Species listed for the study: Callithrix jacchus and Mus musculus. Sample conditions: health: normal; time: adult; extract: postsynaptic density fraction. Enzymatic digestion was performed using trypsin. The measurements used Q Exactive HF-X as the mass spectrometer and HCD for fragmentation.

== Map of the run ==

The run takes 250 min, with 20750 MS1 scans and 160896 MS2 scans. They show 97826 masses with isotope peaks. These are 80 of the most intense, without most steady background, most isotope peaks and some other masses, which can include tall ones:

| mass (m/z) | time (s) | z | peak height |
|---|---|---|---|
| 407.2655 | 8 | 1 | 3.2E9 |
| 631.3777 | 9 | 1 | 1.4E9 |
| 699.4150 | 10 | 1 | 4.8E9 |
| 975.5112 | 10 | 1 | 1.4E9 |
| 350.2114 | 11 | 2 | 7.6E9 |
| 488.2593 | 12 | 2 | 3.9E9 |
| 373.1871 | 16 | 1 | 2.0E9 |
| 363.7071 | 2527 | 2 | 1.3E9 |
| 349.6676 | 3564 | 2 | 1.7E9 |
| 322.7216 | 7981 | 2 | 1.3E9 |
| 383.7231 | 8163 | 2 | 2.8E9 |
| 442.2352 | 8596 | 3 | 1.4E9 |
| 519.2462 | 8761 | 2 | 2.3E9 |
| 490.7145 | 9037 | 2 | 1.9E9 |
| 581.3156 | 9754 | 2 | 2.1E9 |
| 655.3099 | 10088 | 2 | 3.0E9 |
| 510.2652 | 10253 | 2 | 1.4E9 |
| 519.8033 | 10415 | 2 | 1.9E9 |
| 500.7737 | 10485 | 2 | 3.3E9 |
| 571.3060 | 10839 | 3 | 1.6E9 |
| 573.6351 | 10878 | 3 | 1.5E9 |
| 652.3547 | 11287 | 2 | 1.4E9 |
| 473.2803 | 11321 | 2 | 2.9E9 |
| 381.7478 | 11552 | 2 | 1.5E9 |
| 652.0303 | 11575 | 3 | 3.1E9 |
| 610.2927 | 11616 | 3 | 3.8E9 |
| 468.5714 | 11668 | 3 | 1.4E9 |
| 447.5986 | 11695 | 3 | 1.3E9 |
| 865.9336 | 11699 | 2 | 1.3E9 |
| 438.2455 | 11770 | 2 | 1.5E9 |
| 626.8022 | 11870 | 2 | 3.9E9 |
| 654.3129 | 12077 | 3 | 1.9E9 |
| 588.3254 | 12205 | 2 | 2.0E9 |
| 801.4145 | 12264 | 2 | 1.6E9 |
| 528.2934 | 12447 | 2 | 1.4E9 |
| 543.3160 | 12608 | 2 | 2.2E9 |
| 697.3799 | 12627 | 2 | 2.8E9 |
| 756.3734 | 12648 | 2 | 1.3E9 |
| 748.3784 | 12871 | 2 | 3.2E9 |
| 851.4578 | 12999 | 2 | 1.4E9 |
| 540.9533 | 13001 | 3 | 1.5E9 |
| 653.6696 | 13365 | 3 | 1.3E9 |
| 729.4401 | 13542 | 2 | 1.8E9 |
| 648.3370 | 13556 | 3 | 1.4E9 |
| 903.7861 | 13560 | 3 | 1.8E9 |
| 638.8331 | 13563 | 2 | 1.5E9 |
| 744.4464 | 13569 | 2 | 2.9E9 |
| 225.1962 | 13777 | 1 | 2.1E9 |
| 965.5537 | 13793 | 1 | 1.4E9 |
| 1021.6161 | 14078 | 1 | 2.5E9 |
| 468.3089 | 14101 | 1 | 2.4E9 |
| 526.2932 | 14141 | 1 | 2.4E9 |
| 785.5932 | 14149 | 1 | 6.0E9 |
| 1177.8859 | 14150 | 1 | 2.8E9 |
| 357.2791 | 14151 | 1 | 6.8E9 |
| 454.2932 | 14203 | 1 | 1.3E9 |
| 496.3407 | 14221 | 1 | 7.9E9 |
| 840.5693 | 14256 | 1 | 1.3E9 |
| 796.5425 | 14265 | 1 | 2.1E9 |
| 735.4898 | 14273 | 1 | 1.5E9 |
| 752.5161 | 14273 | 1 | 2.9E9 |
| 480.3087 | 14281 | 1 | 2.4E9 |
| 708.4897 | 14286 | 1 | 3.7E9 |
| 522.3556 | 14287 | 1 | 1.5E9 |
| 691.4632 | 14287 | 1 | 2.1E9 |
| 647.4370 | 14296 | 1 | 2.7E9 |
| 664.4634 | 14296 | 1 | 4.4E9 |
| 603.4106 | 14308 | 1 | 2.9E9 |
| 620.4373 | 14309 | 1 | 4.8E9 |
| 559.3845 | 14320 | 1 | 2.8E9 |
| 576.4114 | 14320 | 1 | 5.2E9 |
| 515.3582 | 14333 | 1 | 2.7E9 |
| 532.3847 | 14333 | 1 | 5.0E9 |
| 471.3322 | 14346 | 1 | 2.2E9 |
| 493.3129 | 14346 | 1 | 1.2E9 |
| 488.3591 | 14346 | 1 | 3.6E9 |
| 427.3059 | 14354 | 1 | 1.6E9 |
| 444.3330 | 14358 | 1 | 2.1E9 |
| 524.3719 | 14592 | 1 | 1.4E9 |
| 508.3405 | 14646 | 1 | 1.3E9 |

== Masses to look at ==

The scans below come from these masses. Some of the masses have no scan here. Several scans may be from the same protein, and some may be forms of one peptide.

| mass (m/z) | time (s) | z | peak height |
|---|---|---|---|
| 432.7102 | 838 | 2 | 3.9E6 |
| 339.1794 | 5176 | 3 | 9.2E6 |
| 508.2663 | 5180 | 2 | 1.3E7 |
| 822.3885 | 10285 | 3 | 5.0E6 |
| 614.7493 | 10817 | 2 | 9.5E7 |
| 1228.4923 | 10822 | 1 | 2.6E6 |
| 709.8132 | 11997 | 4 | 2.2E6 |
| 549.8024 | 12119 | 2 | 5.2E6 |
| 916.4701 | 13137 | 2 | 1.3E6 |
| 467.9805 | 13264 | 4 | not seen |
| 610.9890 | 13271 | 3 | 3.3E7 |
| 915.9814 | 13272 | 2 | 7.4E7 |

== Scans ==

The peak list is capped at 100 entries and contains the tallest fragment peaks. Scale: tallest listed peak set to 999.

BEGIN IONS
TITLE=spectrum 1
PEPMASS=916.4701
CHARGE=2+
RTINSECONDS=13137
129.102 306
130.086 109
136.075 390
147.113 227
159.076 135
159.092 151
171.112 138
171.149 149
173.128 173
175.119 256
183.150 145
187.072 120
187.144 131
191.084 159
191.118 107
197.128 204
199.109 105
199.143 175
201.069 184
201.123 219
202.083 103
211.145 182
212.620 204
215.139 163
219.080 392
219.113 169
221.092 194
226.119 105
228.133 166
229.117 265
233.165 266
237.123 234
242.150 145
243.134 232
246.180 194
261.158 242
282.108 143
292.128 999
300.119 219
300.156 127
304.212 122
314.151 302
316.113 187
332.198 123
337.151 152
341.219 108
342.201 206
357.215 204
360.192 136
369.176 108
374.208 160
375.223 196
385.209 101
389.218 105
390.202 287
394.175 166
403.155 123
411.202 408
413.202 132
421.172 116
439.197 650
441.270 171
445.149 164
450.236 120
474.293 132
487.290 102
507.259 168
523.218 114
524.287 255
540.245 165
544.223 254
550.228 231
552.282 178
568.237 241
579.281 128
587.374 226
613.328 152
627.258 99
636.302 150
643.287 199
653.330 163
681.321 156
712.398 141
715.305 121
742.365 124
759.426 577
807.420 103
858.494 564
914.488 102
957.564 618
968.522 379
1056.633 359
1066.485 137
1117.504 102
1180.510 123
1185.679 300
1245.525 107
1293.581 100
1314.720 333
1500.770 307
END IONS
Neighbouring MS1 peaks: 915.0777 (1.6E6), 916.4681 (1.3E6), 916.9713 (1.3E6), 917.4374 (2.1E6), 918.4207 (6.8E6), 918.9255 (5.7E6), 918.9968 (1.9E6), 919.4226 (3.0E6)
Shortlist:
1) MSIN[+0.9840]AEEVVVGDLVEVK, probability 0.98
Source protein: Sodium/potassium-transporting ATPase subunit alpha (ATP1A1, F7I861)
Ions assigned: y(1) at 147.113 | y(2) at 246.180 | y(3) at 375.223 | y(4) at 474.293 | y(5) at 587.374 | y(7) at 759.426 | y(8) at 858.494 | y(9) at 957.564 | y(10) at 1056.633 | y(11) at 1185.679 | y(12) at 1314.720 | y(14) at 1500.770 | b(2) at 219.080 | y(1)-H2O at 129.102 | y(1)-NH3 at 130.086 | y(3)-H2O at 357.215 | b(2)-H2O at 201.069 | b(3)-H2O at 314.151 | a(2) at 191.084 | int. IN[+0.9840]A at 300.156 | int. N[+0.9840]AE at 316.113 | int. LVE at 342.201 | int. VGDL at 385.209 | int. LVEV at 441.270

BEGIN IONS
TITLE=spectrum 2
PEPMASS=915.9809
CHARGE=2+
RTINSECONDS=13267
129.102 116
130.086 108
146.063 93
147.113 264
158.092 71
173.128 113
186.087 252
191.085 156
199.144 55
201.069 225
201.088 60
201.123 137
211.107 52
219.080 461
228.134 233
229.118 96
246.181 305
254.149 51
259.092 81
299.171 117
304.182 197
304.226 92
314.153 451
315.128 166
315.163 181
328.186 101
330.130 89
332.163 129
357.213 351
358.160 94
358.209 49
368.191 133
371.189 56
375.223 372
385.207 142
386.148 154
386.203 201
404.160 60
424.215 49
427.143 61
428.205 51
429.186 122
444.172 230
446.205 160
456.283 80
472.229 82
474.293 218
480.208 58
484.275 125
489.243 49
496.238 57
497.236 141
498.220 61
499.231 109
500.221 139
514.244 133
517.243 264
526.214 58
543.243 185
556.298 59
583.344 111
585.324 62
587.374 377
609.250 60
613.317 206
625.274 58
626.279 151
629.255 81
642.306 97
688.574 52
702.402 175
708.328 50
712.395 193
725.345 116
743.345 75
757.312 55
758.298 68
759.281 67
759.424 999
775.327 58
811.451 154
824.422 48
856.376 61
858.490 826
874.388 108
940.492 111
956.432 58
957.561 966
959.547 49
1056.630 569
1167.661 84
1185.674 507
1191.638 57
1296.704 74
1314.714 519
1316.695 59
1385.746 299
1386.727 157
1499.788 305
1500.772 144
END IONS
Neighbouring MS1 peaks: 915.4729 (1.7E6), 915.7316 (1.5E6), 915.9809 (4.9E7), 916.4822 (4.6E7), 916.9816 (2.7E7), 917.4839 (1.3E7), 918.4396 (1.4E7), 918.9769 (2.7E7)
Relative to scan 1, this peptide measures about 0.98 Da lighter. Recurring here: that scan's y(4), y(5), y(7), y(8), y(9), y(10), y(11) and y(12). Shifted by that mass: that scan's y(14) to 1499.788.
Shortlist:
1) MSINAEEVVVGDLVEVK, probability 0.99
Source protein: Sodium/potassium-transporting ATPase subunit alpha (ATP1A1, F7I861)
Ions assigned: y(1) at 147.113 | y(2) at 246.181 | y(3) at 375.223 | y(4) at 474.293 | y(5) at 587.374 | y(6) at 702.402 | y(7) at 759.424 | y(8) at 858.490 | y(9) at 957.561 | y(10) at 1056.630 | y(11) at 1185.674 | y(12) at 1314.714 | y(13) at 1385.746 | y(14) at 1499.788 | b(2) at 219.080 | b(3) at 332.163 | b(4) at 446.205 | b(5) at 517.243 | b(7) at 775.327 | b(8) at 874.388 | y(1)-H2O at 129.102 | y(1)-NH3 at 130.086 | y(3)-H2O at 357.213 | y(4)-H2O at 456.283 | y(11)-H2O at 1167.661 | y(12)-H2O at 1296.704 | b(2)-H2O at 201.069 | b(3)-H2O at 314.153 | b(5)-H2O at 499.231 | b(5)-NH3 at 500.221 | b(6)-NH3 at 629.255 | b(7)-H2O at 757.312 | b(7)-NH3 at 758.298 | b(9)-NH3 at 956.432 | a(2) at 191.085 | int. NA-CO at 158.092 | int. SI-CO at 173.128 | int. NA at 186.087 | int. VV at 199.144 | int. AE at 201.088 | int. SI at 201.123 | int. EV-H2O at 211.107 | int. IN at 228.134 | int. EV at 229.118 | int. EE at 259.092 | int. INA at 299.171 | int. NAE at 315.128 | int. SIN at 315.163 | int. EVV at 328.186 | int. AEE at 330.130 | int. EEV at 358.160 | int. VVGD at 371.189 | int. VGDL at 385.207 | int. SINA at 386.203 | int. NAEE at 444.172

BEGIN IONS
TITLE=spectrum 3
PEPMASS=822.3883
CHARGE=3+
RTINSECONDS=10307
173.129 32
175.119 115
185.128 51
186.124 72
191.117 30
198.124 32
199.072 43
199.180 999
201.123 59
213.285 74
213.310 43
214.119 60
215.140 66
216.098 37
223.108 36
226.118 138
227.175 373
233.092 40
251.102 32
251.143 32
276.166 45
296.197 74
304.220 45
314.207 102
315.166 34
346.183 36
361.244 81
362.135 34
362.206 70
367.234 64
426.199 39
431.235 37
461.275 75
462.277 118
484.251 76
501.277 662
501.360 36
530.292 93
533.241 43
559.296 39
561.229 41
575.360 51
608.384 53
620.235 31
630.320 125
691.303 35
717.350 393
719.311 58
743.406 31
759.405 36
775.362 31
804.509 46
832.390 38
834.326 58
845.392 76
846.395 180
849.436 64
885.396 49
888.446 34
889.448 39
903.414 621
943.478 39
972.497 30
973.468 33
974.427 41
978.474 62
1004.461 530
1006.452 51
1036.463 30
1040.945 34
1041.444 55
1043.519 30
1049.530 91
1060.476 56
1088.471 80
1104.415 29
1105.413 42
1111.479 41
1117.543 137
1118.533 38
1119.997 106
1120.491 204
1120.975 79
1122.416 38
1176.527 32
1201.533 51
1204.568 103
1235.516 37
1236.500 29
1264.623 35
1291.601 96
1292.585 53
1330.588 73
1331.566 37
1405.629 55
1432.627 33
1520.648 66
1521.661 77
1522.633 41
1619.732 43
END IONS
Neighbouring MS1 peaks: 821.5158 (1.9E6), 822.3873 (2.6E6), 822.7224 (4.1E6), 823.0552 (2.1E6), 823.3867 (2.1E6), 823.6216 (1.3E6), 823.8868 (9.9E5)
Shortlist:
1) IISAN[+0.9840]GC[+58.0055]KVDNSSLTGESEPQTR, probability 0.55
2) IISANGC[+58.0055]KVDN[+0.9840]SSLTGESEPQTR, probability 0.30
The peaks do not settle the modification site.
Source protein: Sodium/potassium-transporting ATPase subunit alpha (ATP1A1, F7I861)
Ions assigned under the best match: y(1) at 175.119 | y(2) at 276.166 | y(4) at 501.277 | y(4) 2+ at 251.143 | y(5) at 630.320 | y(6) at 717.350 | y(8) at 903.414 | y(9) at 1004.461 | y(10) at 1117.543 | y(11) at 1204.568 | y(12) at 1291.601 | y(13) at 1405.629 | y(19) 2+ at 1040.945 | y(21) 2+ at 1119.997 | y(22) 2+ at 1176.527 | b(2) at 227.175 | b(3) at 314.207 | b(8) at 846.395 | b(16) at 1619.732 | y(4)-NH3 at 484.251 | y(8)-H2O at 885.396 | y(21)-NH3 2+ at 1111.479 | b(3)-H2O at 296.197 | b(4)-H2O at 367.234 | b(13)-H2O at 1330.588 | b(13)-NH3 at 1331.566 | b(19)-NH3 2+ at 974.427 | a(2) at 199.180 | int. IS-CO at 173.129 | int. PQ-CO at 198.124 | int. IS at 201.123 | int. LT at 215.140 | int. PQ at 226.118 | y(19) 2+ isotope at 1041.444 | y(21) 2+ isotope at 1120.491

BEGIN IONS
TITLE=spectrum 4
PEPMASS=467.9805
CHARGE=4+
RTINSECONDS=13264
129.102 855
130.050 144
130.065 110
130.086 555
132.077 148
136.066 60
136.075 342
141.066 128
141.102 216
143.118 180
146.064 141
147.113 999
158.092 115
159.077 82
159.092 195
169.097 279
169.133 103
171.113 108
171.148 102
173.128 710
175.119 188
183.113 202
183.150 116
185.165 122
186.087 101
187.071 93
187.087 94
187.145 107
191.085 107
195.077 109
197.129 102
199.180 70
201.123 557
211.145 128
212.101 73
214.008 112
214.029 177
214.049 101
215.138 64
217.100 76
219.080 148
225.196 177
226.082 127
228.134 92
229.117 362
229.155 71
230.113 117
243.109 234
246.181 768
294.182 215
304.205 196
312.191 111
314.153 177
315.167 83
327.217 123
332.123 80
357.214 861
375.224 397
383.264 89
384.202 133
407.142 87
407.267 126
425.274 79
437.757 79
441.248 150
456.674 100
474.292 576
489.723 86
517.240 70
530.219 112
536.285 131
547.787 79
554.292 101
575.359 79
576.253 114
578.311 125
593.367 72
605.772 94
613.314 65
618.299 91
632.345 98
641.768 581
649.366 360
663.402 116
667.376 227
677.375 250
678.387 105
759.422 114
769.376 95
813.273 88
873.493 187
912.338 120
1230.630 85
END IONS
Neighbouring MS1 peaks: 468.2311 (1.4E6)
Against scan 2, this peptide measures about 37.95 Da heavier. Recurring here: scan 2's b(2), b(5), y(1), y(2), y(3), y(4) and y(7). Shifted by that mass: scan 2's b(7) to 813.273, b(8) to 912.338.
Shortlist:
1) MSINAEEVVVGDLVEVK and a calcium ion in place of two protons (+37.947 Da), position not fixed by the fragments, probability 0.90
Source protein: Sodium/potassium-transporting ATPase subunit alpha (ATP1A1, F7I861)
Ions assigned: y(1) at 147.113 | y(2) at 246.181 | y(3) at 375.224 | y(4) at 474.292 | y(7) at 759.422 | y(14) 2+ at 769.376 | b(2) at 219.080 | b(5) at 517.240 | b(7) at 813.273 | b(8) at 912.338 | y(1)-H2O at 129.102 | y(1)-NH3 at 130.086 | y(2)-NH3 at 229.155 | y(3)-H2O at 357.214 | b(3)-H2O at 314.153 | a(2) at 191.085 | int. SIN at 315.167

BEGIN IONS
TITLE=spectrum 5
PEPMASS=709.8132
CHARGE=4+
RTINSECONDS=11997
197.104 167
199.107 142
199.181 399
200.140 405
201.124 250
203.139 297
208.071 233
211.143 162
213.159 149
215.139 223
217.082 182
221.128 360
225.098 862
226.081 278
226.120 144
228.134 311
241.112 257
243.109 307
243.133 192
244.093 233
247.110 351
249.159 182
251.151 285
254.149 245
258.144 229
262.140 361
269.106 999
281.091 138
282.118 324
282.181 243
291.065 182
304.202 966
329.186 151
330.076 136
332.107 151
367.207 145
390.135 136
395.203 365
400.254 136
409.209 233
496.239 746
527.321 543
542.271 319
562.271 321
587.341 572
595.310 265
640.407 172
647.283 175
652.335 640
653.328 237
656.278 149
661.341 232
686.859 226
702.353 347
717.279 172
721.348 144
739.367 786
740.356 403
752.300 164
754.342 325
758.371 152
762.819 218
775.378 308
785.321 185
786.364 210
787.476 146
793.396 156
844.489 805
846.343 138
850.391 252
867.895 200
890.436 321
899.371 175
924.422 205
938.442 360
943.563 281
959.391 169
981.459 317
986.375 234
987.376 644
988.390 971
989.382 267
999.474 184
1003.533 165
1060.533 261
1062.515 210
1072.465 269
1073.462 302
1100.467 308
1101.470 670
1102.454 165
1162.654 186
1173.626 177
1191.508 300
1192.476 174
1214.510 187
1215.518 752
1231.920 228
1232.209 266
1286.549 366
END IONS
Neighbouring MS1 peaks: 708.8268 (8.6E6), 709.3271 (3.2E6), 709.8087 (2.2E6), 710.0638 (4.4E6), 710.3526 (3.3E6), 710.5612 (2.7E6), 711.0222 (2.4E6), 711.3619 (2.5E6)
Shortlist:
1) HMWFDNQIHEADTTENQSGVSFDK, probability 0.99
Source protein: Sodium/potassium-transporting ATPase subunit alpha (ATP1A1, F7I861)
Ions assigned: y(2) at 262.140 | y(3) at 409.209 | y(4) at 496.239 | y(5) at 595.310 | y(6) at 652.335 | y(7) at 739.367 | y(9) at 981.459 | y(21) 2+ at 1191.508 | b(2) at 269.106 | b(5) at 717.279 | b(7) at 959.391 | b(8) at 1072.465 | b(12) 2+ at 762.819 | b(21) 2+ at 1214.510 | y(7)-H2O at 721.348 | y(8)-NH3 at 850.391 | a(2) at 241.112 | b(8) isotope at 1073.462

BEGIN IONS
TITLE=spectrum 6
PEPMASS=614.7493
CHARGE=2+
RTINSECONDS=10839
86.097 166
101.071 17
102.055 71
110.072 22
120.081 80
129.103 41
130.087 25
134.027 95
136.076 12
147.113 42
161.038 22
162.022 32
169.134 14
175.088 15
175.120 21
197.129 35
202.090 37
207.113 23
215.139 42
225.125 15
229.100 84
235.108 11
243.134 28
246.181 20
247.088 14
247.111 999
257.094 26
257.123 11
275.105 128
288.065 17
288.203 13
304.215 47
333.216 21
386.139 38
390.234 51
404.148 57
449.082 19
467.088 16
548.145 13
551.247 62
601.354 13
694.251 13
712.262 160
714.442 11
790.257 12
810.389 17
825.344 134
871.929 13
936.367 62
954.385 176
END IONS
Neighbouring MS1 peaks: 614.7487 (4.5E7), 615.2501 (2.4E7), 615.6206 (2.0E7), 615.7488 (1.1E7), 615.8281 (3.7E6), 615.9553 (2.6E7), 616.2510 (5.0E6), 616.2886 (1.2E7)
Shortlist:
1) C[+58.0055]IELC[+58.0055]C[+58.0055]GSVK, probability 0.99
Source protein: Sodium/potassium-transporting ATPase subunit alpha (ATP1A1, F7I861)
Ions assigned: y(1) at 147.113 | y(2) at 246.181 | y(3) at 333.216 | y(4) at 390.234 | y(5) at 551.247 | y(6) at 712.262 | y(7) at 825.344 | y(8) at 954.385 | b(2) at 275.105 | b(3) at 404.148 | y(1)-H2O at 129.103 | y(1)-NH3 at 130.087 | y(6)-H2O at 694.251 | y(8)-H2O at 936.367 | b(2)-H2O at 257.094 | b(3)-H2O at 386.139 | a(1) at 134.027 | a(2) at 247.111 | int. IE-CO at 215.139 | int. IE-H2O at 225.125 | int. IE at 243.134 | int. C[+58.0055]C[+58.0055]GS at 467.088 | imm(L/I) at 86.097 | imm(E) at 102.055

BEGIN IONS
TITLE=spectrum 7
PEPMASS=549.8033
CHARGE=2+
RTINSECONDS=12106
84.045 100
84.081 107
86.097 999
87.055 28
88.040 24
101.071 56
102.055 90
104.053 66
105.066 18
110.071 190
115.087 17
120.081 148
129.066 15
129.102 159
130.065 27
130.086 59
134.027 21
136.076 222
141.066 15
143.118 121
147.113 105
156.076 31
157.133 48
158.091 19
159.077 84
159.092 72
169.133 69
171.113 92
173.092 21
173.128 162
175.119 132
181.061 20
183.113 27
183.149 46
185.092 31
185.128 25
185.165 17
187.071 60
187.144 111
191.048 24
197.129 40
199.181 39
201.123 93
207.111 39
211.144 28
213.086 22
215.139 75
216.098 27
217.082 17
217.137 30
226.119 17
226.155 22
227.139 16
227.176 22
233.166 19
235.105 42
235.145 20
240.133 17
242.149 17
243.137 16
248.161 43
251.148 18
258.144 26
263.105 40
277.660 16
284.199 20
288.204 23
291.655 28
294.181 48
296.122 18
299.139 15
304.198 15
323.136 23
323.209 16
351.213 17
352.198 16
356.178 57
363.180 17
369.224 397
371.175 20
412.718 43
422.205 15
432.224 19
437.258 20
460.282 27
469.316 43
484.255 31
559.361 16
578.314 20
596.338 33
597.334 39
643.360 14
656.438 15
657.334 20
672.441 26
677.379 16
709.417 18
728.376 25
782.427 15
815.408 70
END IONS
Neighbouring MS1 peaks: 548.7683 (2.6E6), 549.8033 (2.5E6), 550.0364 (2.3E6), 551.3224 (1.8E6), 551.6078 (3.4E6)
Shortlist:
1) GLISMIDPPR, probability 0.75
2) GLLSMIDPPR, probability 0.25
These differ only by I and L, which have the same mass.
Source protein: Sodium/potassium-transporting ATPase subunit alpha (ATP1A1, F7I861) (or a close relative)
Ions assigned under the best match: y(1) at 175.119 | y(3) at 369.224 | y(4) at 484.255 | y(5) at 597.334 | y(6) at 728.376 | y(7) at 815.408 | b(2) at 171.113 | b(3) at 284.199 | y(1)-NH3 at 158.091 | y(3)-H2O at 351.213 | y(3)-NH3 at 352.198 | y(6)-NH3 2+ at 356.178 | a(2) at 143.118 | imm(L/I) at 86.097 | imm(D) at 88.040 | imm(M) at 104.053

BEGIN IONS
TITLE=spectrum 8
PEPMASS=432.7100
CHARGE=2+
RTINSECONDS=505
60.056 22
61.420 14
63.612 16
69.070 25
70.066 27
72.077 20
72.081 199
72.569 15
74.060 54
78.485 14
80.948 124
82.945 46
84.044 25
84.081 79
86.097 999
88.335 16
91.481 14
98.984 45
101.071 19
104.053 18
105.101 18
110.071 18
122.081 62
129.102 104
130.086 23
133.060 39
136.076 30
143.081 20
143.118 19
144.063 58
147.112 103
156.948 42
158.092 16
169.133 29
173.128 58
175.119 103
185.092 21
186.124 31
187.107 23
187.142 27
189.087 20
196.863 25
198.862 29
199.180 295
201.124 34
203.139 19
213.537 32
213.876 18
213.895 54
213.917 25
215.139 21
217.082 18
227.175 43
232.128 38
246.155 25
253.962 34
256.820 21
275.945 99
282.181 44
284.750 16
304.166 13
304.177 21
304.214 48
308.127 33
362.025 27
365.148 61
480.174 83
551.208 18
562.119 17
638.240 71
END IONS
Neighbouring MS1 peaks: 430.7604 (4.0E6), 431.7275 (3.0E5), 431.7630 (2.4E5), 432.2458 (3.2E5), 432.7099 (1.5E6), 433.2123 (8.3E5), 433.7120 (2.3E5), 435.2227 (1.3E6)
Shortlist:
1) IISAN[+0.9840]GC[+58.0055]K, probability 0.90
Source protein: Sodium/potassium-transporting ATPase subunit alpha (ATP1A1, F7I861)
Ions assigned: y(1) at 147.112 | y(2) at 308.127 | y(3) at 365.148 | y(4) at 480.174 | y(5) at 551.208 | y(6) at 638.240 | b(2) at 227.175 | y(1)-H2O at 129.102 | y(1)-NH3 at 130.086 | a(2) at 199.180 | int. IS-CO at 173.128 | int. IS at 201.124 | imm(K-NH3) at 84.081 | imm(L/I) at 86.097

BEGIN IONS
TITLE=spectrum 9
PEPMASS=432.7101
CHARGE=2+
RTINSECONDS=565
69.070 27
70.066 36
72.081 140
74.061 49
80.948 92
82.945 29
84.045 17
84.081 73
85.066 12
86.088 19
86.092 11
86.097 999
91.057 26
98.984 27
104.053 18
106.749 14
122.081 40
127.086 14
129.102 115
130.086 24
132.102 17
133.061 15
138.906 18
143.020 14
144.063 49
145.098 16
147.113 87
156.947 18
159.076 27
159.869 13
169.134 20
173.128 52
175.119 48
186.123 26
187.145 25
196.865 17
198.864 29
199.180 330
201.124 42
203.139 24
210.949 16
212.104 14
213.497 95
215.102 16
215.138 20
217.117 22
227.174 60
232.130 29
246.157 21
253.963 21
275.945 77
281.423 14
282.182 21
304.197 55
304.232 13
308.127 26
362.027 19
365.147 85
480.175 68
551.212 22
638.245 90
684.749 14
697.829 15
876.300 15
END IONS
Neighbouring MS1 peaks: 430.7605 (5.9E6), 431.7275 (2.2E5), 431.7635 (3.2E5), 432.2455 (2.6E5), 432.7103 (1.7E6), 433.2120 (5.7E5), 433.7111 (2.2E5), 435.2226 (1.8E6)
Same precursor as scan 8. Shared peaks include that scan's b(2), y(1), y(2), y(3), y(4), y(5) and y(6).
Shortlist:
1) IISAN[+0.9840]GC[+58.0055]K, probability 0.99
Source protein: Sodium/potassium-transporting ATPase subunit alpha (ATP1A1, F7I861)
Ions assigned: y(1) at 147.113 | y(2) at 308.127 | y(3) at 365.147 | y(4) at 480.175 | y(5) at 551.212 | y(6) at 638.245 | b(2) at 227.174 | y(1)-H2O at 129.102 | y(1)-NH3 at 130.086 | a(2) at 199.180 | int. SA at 159.076 | int. IS-CO at 173.128 | int. IS at 201.124 | imm(K-NH3) at 84.081 | imm(L/I) at 86.097

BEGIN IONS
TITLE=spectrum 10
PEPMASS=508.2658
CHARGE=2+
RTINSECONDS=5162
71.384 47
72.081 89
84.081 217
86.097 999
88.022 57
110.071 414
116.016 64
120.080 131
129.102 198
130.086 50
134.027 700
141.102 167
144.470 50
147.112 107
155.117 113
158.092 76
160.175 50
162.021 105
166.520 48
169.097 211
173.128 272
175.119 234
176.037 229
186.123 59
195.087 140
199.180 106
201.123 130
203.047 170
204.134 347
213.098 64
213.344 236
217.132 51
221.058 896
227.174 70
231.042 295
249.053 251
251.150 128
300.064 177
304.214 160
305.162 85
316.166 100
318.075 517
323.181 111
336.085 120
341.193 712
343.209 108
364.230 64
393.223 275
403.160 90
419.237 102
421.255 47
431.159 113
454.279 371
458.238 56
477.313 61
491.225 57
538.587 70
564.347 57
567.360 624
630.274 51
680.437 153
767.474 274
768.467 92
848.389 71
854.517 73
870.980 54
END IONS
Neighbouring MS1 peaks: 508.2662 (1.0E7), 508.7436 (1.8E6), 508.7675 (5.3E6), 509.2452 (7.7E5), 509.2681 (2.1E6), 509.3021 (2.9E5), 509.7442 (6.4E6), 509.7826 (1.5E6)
Shortlist:
1) C[+58.0055]SSILLHGK, probability 0.99
Source protein: Sodium/potassium-transporting ATPase subunit alpha (ATP1A1, F7I861)
Ions assigned: y(1) at 147.112 | y(2) at 204.134 | y(3) at 341.193 | y(4) at 454.279 | y(5) at 567.360 | y(6) at 680.437 | y(7) at 767.474 | b(2) at 249.053 | b(3) at 336.085 | y(1)-H2O at 129.102 | y(1)-NH3 at 130.086 | y(2)-H2O at 186.123 | y(3)-H2O at 323.181 | b(2)-H2O at 231.042 | b(3)-H2O at 318.075 | b(4)-H2O at 431.159 | a(1) at 134.027 | a(2) at 221.058 | int. SI-CO at 173.128 | int. HG at 195.087 | int. IL-CO at 199.180 | int. SI at 201.123 | int. IL at 227.174 | int. LH at 251.150 | int. LLH at 364.230 | int. LLHG at 421.255 | imm(K-NH3) at 84.081 | imm(L/I) at 86.097 | imm(H) at 110.071

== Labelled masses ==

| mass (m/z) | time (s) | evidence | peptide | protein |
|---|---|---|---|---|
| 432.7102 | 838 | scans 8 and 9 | IISAN[+0.9840]GC[+58.0055]K | ATP1A1 |
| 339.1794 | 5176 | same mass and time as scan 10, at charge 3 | C[+58.0055]SSILLHGK | ATP1A1 |
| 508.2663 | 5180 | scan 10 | C[+58.0055]SSILLHGK | ATP1A1 |
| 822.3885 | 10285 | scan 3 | IISAN[+0.9840]GC[+58.0055]KVDNSSLTGESEPQTR (site uncertain) | ATP1A1 |
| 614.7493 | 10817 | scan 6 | C[+58.0055]IELC[+58.0055]C[+58.0055]GSVK | ATP1A1 |
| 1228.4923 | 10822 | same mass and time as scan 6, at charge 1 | C[+58.0055]IELC[+58.0055]C[+58.0055]GSVK | ATP1A1 |
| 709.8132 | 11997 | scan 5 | HMWFDNQIHEADTTENQSGVSFDK | ATP1A1 |
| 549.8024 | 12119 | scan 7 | GLISMIDPPR (I or L uncertain) | ATP1A1 (or a close relative) |
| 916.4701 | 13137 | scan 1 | MSIN[+0.9840]AEEVVVGDLVEVK | ATP1A1 |
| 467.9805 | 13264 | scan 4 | MSINAEEVVVGDLVEVK, carrying a calcium ion in place of two protons (+37.947 Da) at an undetermined site | ATP1A1 |
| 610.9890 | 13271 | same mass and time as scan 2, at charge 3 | MSINAEEVVVGDLVEVK | ATP1A1 |
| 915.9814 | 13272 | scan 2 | MSINAEEVVVGDLVEVK | ATP1A1 |

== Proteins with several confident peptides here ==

- Scans 1, 2, 3, 4, 5, 6, 7, 8, 9 and 10: 7 peptides of Sodium/potassium-transporting ATPase subunit alpha (ATP1A1, F7I861). These scans cover residues 178-194, 205-227, 390-413, 459-468, 518-526 and 587-596 of its 1055 residues. 1 of the peptides could also come from a close relative.